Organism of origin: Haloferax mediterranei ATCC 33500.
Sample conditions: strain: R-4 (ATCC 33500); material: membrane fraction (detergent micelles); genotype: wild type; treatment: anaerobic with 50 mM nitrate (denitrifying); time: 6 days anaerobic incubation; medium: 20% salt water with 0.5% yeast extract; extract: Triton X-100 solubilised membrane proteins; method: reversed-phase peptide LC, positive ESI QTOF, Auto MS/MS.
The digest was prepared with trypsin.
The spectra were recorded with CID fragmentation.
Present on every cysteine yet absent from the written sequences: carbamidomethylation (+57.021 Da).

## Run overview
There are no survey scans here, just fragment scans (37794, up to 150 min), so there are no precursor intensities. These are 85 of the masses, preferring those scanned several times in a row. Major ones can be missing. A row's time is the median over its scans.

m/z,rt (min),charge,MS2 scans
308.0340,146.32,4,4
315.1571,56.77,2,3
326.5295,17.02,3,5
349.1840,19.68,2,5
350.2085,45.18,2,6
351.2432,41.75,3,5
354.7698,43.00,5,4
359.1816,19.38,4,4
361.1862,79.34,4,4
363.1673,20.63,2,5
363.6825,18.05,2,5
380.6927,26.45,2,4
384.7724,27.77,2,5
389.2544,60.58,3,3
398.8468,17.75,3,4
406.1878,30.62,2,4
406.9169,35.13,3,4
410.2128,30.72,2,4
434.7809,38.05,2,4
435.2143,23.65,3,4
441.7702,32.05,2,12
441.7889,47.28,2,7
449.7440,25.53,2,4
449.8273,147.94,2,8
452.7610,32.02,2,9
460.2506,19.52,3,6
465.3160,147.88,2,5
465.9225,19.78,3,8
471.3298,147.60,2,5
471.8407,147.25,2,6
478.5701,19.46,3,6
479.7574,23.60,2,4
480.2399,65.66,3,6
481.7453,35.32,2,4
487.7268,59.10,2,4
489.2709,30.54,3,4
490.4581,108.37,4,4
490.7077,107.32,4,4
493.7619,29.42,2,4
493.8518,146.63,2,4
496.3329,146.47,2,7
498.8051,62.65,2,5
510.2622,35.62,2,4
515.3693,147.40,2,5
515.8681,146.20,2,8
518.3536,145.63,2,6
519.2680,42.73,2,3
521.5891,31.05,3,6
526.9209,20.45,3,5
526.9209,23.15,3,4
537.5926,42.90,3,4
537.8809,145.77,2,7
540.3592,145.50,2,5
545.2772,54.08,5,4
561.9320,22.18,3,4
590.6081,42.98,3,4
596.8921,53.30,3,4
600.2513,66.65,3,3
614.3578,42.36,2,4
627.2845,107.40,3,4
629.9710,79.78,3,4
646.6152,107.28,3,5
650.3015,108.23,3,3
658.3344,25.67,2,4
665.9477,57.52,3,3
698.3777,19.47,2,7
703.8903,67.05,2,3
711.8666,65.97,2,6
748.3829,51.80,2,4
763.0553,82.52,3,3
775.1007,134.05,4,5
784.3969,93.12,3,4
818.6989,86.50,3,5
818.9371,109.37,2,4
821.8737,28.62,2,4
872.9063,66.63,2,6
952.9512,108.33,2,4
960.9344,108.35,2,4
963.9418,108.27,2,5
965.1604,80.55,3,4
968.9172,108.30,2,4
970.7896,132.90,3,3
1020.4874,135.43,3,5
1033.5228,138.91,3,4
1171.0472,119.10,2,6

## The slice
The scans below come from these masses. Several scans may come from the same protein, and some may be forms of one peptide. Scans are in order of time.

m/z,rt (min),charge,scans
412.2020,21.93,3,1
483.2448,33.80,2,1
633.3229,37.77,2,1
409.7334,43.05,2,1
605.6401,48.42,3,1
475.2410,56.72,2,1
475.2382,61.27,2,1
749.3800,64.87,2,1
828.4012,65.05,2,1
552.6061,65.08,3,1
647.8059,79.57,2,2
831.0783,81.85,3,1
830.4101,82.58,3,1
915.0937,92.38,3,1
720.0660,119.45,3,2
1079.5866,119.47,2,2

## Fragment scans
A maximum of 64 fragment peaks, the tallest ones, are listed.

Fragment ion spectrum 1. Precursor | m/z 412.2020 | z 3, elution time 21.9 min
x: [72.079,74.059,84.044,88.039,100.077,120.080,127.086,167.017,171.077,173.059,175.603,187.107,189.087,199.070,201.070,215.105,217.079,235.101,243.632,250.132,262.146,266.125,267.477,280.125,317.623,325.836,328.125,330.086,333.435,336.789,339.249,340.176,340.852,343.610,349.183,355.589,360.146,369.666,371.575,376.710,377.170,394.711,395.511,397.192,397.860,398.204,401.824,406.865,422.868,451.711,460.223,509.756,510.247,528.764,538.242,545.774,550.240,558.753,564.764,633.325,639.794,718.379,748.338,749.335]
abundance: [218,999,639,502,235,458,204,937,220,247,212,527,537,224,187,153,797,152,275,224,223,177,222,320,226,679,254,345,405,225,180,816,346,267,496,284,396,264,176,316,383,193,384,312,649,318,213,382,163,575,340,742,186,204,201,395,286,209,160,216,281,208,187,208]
Interpretation: TDVK(carb)DFHSSR, probability 90%
Peak assignments: 72.079 [immonium V]; 74.059 [a1]; 88.039 [immonium D]; 120.080 [immonium F]; 189.087 [a2]; 199.070 [b2-H2O]; 217.079 [b2]; 262.146 [y2]; 349.183 [y3]; 451.711 [y7-NH3++]; 460.223 [y7++]; 509.756 [y8++]; 558.753 [y9-NH3++]; 748.338 [y6]; 749.335 [b6]

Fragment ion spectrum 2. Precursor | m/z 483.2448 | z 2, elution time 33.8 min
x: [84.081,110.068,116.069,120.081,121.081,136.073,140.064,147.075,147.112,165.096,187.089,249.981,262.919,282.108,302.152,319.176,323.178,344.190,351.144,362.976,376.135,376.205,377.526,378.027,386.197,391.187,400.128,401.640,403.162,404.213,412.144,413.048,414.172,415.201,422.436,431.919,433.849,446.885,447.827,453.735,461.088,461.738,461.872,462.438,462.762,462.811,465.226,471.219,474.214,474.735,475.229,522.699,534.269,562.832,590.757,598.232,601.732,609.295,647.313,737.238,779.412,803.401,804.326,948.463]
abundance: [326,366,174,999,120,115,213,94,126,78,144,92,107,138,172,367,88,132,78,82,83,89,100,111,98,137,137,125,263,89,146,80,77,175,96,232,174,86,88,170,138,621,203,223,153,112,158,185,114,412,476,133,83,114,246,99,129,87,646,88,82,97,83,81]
Interpretation: FK(carb)GWEQK, probability 85%
Peak assignments: 84.081 [immonium K-NH3]; 120.081 [immonium F]; 147.112 [y1]; 302.152 [b2-NH3]; 319.176 [b2]; 404.213 [y3]; 474.735 [p-NH3++]; 647.313 [y5]

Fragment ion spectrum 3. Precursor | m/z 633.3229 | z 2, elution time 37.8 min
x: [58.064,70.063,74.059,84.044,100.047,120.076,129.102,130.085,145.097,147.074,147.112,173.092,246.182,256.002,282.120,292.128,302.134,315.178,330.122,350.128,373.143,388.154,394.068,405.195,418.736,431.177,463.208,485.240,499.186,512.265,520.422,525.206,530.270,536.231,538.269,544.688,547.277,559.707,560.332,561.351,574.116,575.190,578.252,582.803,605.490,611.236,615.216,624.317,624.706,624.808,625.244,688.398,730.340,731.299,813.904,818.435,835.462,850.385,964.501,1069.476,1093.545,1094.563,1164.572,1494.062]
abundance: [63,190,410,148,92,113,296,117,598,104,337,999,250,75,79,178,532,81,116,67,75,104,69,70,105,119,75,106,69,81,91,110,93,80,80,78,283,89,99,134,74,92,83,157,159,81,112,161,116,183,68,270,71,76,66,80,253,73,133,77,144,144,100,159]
Interpretation: TAEEFQNTVVK, probability 99%
Peak assignments: 74.059 [a1]; 84.044 [immonium E-H2O]; 129.102 [y1-H2O]; 130.085 [y1-NH3]; 145.097 [a2]; 147.112 [y1]; 173.092 [b2]; 246.182 [y2]; 302.134 [b3]; 431.177 [b4]; 538.269 [y9-H2O++]; 547.277 [y9++]; 560.332 [y5]; 578.252 [b5]; 582.803 [y10++]; 624.317 [p-H2O++]; 624.808 [p-NH3++]; 688.398 [y6]; 818.435 [y7-NH3]; 835.462 [y7]; 964.501 [y8]; 1093.545 [y9]; 1164.572 [y10]

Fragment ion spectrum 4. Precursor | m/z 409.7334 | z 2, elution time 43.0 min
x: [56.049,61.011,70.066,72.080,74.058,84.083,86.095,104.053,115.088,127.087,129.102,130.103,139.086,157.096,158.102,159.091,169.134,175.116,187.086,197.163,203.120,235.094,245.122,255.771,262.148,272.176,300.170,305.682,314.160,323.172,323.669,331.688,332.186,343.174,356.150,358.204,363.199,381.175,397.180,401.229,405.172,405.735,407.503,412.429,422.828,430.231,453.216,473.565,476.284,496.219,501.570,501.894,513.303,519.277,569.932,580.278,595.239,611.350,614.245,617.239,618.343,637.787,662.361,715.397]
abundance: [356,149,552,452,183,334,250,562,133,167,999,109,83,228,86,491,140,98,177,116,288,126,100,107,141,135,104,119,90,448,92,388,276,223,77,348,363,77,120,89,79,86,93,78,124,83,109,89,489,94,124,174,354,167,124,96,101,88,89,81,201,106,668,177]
Interpretation: GVWLTSR, probability 99%
Peak assignments: 72.080 [immonium V]; 74.058 [immonium T]; 86.095 [immonium L/I]; 129.102 [a2]; 139.086 [b2-H2O]; 157.096 [b2]; 159.091 [immonium W]; 175.116 [y1]; 245.122 [y2-NH3]; 262.148 [y2]; 272.176 [int(WL-CO)]; 300.170 [int(WL)]; 323.172 [y5-NH3++]; 331.688 [y5++]; 343.174 [b3]; 363.199 [y3]; 476.284 [y4]; 662.361 [y5]

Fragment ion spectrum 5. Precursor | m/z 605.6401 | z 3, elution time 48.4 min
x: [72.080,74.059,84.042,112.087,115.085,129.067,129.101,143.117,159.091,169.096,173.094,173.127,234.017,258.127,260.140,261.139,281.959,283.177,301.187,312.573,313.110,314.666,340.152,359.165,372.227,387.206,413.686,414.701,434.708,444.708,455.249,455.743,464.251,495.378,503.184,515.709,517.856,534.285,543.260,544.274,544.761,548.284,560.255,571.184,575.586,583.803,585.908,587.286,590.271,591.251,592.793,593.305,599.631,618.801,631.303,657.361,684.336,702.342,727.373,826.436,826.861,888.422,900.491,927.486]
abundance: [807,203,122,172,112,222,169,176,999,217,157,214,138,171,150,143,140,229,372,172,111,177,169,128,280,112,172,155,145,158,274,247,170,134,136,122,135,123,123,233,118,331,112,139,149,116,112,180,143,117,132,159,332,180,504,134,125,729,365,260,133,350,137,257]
Interpretation: SERPSVAVTWASGDAPGK, probability 99%
Peak assignments: 72.080 [immonium V]; 74.059 [y1++]; 112.087 [immonium R-NH3]; 129.101 [y1-H2O]; 159.091 [immonium W]; 169.096 [int(AP)]; 283.177 [y3-H2O]; 301.187 [y3]; 372.227 [y4]; 387.206 [int(VTW)]; 444.708 [y9++]; 455.249 [b9-H2O++]; 455.743 [b9-NH3++]; 464.251 [b9++]; 544.274 [y6]; 548.284 [b10-H2O++]; 583.803 [b11-H2O++]; 599.631 [p-H2O+++]; 631.303 [y7]; 684.336 [y8-H2O]; 702.342 [y8]; 727.373 [b7]; 826.436 [b8]; 888.422 [y9]; 927.486 [b9]

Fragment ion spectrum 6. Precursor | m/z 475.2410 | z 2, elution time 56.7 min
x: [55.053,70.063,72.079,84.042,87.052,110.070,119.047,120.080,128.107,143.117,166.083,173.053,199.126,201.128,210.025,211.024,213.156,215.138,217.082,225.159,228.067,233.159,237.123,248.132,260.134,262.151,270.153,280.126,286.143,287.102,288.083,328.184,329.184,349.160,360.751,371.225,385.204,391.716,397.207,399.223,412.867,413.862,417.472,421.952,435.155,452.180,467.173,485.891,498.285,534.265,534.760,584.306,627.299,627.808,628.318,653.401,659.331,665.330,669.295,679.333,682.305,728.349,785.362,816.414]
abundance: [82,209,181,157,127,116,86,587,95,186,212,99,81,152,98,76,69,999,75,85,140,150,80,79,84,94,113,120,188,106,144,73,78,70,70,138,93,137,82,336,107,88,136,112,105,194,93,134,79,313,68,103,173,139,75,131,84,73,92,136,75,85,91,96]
Interpretation: VADIVNGDF, probability 90%
Peak assignments: 72.079 [immonium V]; 120.080 [immonium F]; 143.117 [a2]; 166.083 [y1]; 286.143 [b3]; 328.184 [int(DIV)]; 399.223 [b4]; 435.155 [y4-NH3]; 452.180 [y4]; 498.285 [b5]

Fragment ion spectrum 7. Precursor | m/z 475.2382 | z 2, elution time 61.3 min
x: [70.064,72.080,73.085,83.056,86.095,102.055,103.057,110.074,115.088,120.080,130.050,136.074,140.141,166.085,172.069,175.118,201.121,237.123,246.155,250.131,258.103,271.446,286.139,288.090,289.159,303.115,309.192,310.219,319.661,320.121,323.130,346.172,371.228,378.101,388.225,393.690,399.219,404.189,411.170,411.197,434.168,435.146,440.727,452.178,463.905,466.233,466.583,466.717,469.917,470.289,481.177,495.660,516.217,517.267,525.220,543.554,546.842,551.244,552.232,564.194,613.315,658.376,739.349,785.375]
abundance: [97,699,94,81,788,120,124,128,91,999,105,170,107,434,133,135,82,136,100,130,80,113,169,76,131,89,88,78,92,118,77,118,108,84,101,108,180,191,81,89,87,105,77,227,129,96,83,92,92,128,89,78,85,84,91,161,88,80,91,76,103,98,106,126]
The same precursor as scan 6, but 5 min later. Recurring here: that scan's b3, b4, y1 and y4.
Interpretation: VADIVNGDF, probability 99%
Peak assignments: 72.080 [immonium V]; 86.095 [immonium L/I]; 120.080 [immonium F]; 166.085 [y1]; 286.139 [b3]; 320.121 [y3-H2O]; 371.228 [a4]; 399.219 [b4]; 434.168 [y4-H2O]; 435.146 [y4-NH3]; 452.178 [y4]; 466.233 [p-H2O++]; 466.717 [p-NH3++]; 551.244 [y5]

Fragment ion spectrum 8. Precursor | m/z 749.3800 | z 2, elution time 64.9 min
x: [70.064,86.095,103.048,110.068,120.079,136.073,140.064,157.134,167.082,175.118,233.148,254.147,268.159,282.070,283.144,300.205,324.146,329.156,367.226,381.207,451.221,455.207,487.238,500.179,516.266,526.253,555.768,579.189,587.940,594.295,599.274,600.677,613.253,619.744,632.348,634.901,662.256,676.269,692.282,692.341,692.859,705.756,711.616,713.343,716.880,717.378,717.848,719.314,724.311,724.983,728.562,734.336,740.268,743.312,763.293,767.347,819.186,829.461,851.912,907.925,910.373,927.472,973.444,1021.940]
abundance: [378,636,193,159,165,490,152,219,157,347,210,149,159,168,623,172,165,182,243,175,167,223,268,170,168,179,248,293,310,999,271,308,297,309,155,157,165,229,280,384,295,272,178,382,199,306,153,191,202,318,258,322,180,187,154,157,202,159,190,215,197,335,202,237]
Interpretation: no reliable match

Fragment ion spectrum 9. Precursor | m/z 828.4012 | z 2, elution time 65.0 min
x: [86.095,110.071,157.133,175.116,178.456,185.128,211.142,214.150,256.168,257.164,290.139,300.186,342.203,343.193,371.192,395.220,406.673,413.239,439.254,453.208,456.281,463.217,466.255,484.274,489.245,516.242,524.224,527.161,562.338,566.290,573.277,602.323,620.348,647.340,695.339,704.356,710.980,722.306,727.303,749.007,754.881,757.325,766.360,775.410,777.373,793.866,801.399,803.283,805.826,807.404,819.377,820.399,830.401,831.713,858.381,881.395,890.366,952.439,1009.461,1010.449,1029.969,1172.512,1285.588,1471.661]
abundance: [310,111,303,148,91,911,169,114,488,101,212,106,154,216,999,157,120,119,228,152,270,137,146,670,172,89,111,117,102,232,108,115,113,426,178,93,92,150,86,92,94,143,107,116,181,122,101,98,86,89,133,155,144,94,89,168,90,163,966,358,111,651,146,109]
Interpretation: LAADLYGADAELYDR, probability 99%
Peak assignments: 86.095 [immonium L/I]; 157.133 [a2]; 175.116 [y1]; 185.128 [b2]; 256.168 [b3]; 371.192 [b4]; 453.208 [y3]; 456.281 [a5]; 463.217 [int(ADLY)]; 484.274 [b5]; 566.290 [y4]; 647.340 [b6]; 695.339 [y5]; 704.356 [b7]; 766.360 [y6]; 775.410 [b8]; 881.395 [y7]; 952.439 [y8]; 1009.461 [y9]; 1172.512 [y10]; 1285.588 [y11]; 1471.661 [y13]

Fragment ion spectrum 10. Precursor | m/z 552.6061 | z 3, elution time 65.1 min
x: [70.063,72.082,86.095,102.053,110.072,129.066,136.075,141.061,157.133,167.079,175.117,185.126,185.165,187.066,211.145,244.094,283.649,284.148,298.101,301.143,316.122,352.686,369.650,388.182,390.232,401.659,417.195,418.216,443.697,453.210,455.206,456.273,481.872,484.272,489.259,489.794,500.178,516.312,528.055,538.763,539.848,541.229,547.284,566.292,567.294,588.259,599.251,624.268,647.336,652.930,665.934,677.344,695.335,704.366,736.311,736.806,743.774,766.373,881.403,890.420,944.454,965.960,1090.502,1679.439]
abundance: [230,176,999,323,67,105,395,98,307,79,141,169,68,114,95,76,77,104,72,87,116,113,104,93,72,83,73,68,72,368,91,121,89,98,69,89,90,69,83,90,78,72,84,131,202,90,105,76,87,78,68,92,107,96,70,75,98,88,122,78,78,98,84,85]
The same neutral mass as scan 9, at another charge and at about the same time. The peaks in common include scan 9's b6, b7, y1, y3, y4, y5, y6 and y7.
Interpretation: LAADLYGADAELYDR, probability 99%
Peak assignments: 86.095 [immonium L/I]; 129.066 [int(GA)]; 136.075 [immonium Y]; 157.133 [a2]; 175.117 [y1]; 185.126 [b2]; 244.094 [int(GAD)]; 283.649 [y4++]; 453.210 [y3]; 484.272 [b5]; 566.292 [y4]; 647.336 [b6]; 695.335 [y5]; 704.366 [b7]; 766.373 [y6]; 881.403 [y7]; 890.420 [b9]; 1090.502 [b11]

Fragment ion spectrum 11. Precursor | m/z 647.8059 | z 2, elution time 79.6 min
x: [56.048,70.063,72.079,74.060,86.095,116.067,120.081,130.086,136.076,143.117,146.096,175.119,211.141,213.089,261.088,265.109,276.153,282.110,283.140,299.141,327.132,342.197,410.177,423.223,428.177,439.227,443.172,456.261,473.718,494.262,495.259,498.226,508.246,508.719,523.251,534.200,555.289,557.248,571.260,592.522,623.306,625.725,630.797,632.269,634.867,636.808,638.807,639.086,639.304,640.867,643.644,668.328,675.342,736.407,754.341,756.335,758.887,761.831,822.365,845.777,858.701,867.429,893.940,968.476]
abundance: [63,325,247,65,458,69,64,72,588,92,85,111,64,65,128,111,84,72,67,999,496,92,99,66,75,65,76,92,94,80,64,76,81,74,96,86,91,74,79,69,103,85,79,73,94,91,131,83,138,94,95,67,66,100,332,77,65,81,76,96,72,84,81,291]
Interpretation: YYTLMEAFEK, probability 99%
Peak assignments: 74.060 [immonium T]; 86.095 [immonium L/I]; 120.081 [immonium F]; 130.086 [y1-NH3]; 136.076 [immonium Y]; 261.088 [int(ME)]; 276.153 [y2]; 299.141 [a2]; 327.132 [b2]; 410.177 [b3-H2O]; 423.223 [y3]; 428.177 [b3]; 494.262 [y4]; 523.251 [b4-H2O]; 623.306 [y5]; 638.807 [p-H2O++]; 639.304 [p-NH3++]; 754.341 [y6]; 867.429 [y7]; 968.476 [y8]

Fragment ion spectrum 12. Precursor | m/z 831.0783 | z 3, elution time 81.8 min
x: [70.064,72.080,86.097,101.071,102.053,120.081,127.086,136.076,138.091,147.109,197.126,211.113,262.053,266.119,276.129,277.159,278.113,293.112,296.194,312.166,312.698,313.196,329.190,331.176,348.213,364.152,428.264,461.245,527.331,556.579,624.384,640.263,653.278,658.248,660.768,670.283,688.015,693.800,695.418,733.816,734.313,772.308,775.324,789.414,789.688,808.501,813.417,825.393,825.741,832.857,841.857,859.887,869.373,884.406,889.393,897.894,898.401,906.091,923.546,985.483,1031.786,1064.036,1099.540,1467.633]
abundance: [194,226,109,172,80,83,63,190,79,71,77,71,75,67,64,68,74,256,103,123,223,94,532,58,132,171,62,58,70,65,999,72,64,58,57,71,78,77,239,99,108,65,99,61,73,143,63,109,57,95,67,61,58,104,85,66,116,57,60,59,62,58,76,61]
Interpretation: YEAFEAVHDEFQTN(deam)LAPVVPGR via the M+1 peak, probability 80% / YEAFEAVHDEFQTNLAPVVPGR via the M+2 peak, probability 5%
Peak assignments for the first candidate: 70.064 [immonium P]; 72.080 [immonium V]; 86.097 [immonium L/I]; 101.071 [immonium Q]; 120.081 [immonium F]; 136.076 [immonium Y]; 293.112 [b2]; 312.166 [y3-NH3]; 312.698 [y6++]; 329.190 [y3]; 348.213 [y7++]; 364.152 [b3]; 428.264 [y4]; 527.331 [y5]; 624.384 [y6]; 640.263 [b5]; 660.768 [b11-H2O++]; 695.418 [y7]; 733.816 [b12++]; 734.313 [b12++ iso1]; 775.324 [b13-H2O++]; 808.501 [y8]; 832.857 [b14-H2O++]; 841.857 [b14++]; 889.393 [b15-H2O++]; 898.401 [b15++]; 923.546 [y9]; 1064.036 [y19++]; 1099.540 [y20++]

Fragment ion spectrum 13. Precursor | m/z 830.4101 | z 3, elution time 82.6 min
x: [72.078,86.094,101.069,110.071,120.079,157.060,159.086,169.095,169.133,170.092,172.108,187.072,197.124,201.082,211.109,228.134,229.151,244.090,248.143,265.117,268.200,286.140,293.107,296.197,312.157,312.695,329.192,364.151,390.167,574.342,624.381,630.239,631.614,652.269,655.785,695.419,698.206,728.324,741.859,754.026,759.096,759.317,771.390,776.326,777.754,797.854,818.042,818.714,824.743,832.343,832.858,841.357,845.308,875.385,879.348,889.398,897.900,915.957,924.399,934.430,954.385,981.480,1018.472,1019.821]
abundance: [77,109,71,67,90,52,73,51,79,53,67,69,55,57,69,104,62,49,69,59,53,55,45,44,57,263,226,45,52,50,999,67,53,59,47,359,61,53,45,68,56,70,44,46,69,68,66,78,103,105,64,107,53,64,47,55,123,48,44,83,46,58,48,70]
Interpretation: YEAFEAVHDEFQTNLAPVVPGR, probability 60%
Peak assignments: 110.071 [immonium H]; 120.079 [immonium F]; 228.134 [int(NL)]; 265.117 [a2]; 296.197 [int(PVV)]; 312.695 [y6++]; 329.192 [y3]; 364.151 [b3]; 624.381 [y6]; 695.419 [y7]; 841.357 [b14++]; 897.900 [b15++]; 981.480 [y18-NH3++]

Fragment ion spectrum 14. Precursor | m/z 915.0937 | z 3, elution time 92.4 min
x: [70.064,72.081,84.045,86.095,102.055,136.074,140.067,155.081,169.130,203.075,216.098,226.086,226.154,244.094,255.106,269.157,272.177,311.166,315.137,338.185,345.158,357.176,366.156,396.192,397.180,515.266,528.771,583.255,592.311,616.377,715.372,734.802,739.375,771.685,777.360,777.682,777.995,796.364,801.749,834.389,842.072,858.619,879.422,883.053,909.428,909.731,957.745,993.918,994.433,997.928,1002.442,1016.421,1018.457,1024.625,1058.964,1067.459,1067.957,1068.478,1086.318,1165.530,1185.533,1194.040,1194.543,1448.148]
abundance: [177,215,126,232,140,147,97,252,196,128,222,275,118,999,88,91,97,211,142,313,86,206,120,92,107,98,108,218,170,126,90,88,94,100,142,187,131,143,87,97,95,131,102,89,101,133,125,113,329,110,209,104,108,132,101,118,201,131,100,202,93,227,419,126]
Interpretation: ENIGPVFGNTVFSTDYPWHEDYR, probability 90%
Peak assignments: 70.064 [immonium P]; 72.081 [immonium V]; 84.045 [immonium E-H2O]; 86.095 [immonium L/I]; 102.055 [a1]; 136.074 [immonium Y]; 155.081 [int(GP)]; 216.098 [a2]; 226.086 [b2-H2O]; 244.094 [b2]; 338.185 [y2]; 357.176 [b3]; 396.192 [b4-H2O]; 583.255 [y8++]; 592.311 [b6-H2O]; 734.802 [y11++]; 739.375 [b7-H2O]; 796.364 [y20+++]; 909.428 [p-NH3+++]; 993.918 [y16++]; 1002.442 [y7]; 1058.964 [y17-NH3++]; 1067.459 [y17++]; 1067.957 [y17++ iso1]; 1165.530 [y19++]; 1185.533 [y20-NH3++]; 1194.040 [y20++]; 1194.543 [b21-H2O++]

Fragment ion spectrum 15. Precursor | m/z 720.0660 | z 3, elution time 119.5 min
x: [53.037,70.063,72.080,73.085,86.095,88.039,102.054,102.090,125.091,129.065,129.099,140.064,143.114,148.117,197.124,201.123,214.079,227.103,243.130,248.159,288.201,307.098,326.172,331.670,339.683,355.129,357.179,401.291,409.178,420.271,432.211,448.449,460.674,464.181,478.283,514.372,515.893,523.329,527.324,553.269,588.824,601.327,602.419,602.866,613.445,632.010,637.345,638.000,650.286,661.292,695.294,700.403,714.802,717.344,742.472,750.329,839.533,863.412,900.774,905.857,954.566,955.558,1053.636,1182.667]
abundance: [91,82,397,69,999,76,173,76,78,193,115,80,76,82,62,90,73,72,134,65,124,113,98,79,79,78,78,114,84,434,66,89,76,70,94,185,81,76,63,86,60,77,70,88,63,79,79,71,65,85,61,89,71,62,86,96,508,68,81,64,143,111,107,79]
Interpretation: GAIDYETLLEVDPEVLLIR, probability 99%
Peak assignments: 70.063 [immonium P]; 72.080 [immonium V]; 86.095 [immonium L/I]; 88.039 [immonium D]; 102.054 [immonium E]; 129.065 [b2]; 227.103 [int(PE)]; 288.201 [y2]; 326.172 [int(PEV)]; 357.179 [b4]; 401.291 [y3]; 420.271 [y7++]; 514.372 [y4]; 527.324 [y9++]; 613.445 [y5]; 742.472 [y6]; 750.329 [b7]; 839.533 [y7]; 863.412 [b8]; 954.566 [y8]; 1053.636 [y9]; 1182.667 [y10]

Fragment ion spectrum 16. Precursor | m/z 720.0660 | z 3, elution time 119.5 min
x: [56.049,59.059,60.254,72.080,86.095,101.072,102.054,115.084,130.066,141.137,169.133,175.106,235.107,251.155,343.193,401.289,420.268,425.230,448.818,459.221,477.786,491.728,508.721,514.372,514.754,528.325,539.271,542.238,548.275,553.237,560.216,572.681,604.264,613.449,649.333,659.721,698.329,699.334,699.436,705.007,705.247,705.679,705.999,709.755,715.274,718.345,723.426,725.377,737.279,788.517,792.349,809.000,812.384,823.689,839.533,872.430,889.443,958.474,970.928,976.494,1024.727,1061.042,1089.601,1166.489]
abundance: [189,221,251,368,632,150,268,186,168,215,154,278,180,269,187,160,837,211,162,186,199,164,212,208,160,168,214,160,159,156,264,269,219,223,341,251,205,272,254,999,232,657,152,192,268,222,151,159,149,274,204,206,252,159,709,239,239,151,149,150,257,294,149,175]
The same precursor as scan 15 and at about the same time. The peaks in common include that scan's y3, y4, y5, y7 and y7++.
Interpretation: GAIDYETLLEVDPEVLLIR, probability 90%
Peak assignments: 72.080 [immonium V]; 86.095 [immonium L/I]; 101.072 [a2]; 102.054 [immonium E]; 401.289 [y3]; 420.268 [y7++]; 477.786 [y8++]; 514.372 [y4]; 613.449 [y5]; 839.533 [y7]; 958.474 [b9-H2O]; 976.494 [b9]

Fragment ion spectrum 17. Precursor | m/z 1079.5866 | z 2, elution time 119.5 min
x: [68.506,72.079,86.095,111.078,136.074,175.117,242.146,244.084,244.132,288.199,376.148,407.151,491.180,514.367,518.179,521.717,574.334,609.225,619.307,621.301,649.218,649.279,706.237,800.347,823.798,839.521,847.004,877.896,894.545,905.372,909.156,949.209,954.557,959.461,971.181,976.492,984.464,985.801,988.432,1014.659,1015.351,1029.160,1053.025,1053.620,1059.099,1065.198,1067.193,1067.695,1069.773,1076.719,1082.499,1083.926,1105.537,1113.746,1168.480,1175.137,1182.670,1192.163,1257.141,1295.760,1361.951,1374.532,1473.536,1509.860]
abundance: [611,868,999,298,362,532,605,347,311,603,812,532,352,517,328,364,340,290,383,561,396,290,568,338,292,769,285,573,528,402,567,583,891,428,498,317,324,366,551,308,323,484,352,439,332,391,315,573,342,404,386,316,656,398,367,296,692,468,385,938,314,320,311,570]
Same neutral mass as scan 15, in a different charge state and at about the same time. The peaks in common include that scan's y2, y4, y7, y8, y9 and y10.
Interpretation: GAIDYETLLEVDPEVLLIR, probability 99%
Peak assignments: 72.079 [immonium V]; 86.095 [immonium L/I]; 136.074 [immonium Y]; 175.117 [y1]; 242.146 [b3]; 288.199 [y2]; 514.367 [y4]; 649.279 [b6]; 839.521 [y7]; 954.557 [y8]; 976.492 [b9]; 1053.620 [y9]; 1105.537 [b10]; 1182.670 [y10]; 1295.760 [y11]; 1509.860 [y13]

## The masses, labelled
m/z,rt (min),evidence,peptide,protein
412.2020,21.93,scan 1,TDVK(carb)DFHSSR,Fe3+-hydroxamate ABC transporter substrate-binding protein (I3R6B9)
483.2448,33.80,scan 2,FK(carb)GWEQK,Fe3+-hydroxamate ABC transporter substrate-binding protein (I3R6B9)
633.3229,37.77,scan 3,TAEEFQNTVVK,Fe3+-hydroxamate ABC transporter substrate-binding protein (I3R6B9)
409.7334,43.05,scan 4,GVWLTSR,Fe3+-hydroxamate ABC transporter substrate-binding protein (I3R6B9)
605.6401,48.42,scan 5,SERPSVAVTWASGDAPGK,Fe3+-hydroxamate ABC transporter substrate-binding protein (I3R6B9)
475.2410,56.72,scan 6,VADIVNGDF,Fe3+-hydroxamate ABC transporter substrate-binding protein (I3R6B9)
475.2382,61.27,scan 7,VADIVNGDF,Fe3+-hydroxamate ABC transporter substrate-binding protein (I3R6B9)
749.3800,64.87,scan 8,unknown,-
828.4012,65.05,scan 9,LAADLYGADAELYDR,Fe3+-hydroxamate ABC transporter substrate-binding protein (I3R6B9)
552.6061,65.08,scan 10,LAADLYGADAELYDR,Fe3+-hydroxamate ABC transporter substrate-binding protein (I3R6B9)
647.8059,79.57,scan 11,YYTLMEAFEK,Fe3+-hydroxamate ABC transporter substrate-binding protein (I3R6B9)
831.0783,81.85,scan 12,YEAFEAVHDEFQTN(deam)LAPVVPGR via the M+1 peak (uncertain),Fe3+-hydroxamate ABC transporter substrate-binding protein (I3R6B9)
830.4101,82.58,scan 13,YEAFEAVHDEFQTNLAPVVPGR (uncertain),"Fe3+-hydroxamate ABC transporter substrate-binding protein (I3R6B9), if the peptide is right"
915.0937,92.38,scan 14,ENIGPVFGNTVFSTDYPWHEDYR,Fe3+-hydroxamate ABC transporter substrate-binding protein (I3R6B9)
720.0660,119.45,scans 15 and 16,GAIDYETLLEVDPEVLLIR,Fe3+-hydroxamate ABC transporter substrate-binding protein (I3R6B9)
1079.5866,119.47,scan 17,GAIDYETLLEVDPEVLLIR,Fe3+-hydroxamate ABC transporter substrate-binding protein (I3R6B9)

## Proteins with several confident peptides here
- Scans 1, 2, 3, 4, 5, 6, 7, 9, 10, 11, 12, 14, 15, 16 and 17: 11 peptides of Fe3+-hydroxamate ABC transporter substrate-binding protein (HFX_2088, I3R6B9). These scans cover residues 97-103, 155-161, 168-200, 211-250, 277-305, 311-321, 360-374 and 377-385 of its 385 residues. Scan 13 may belong here too.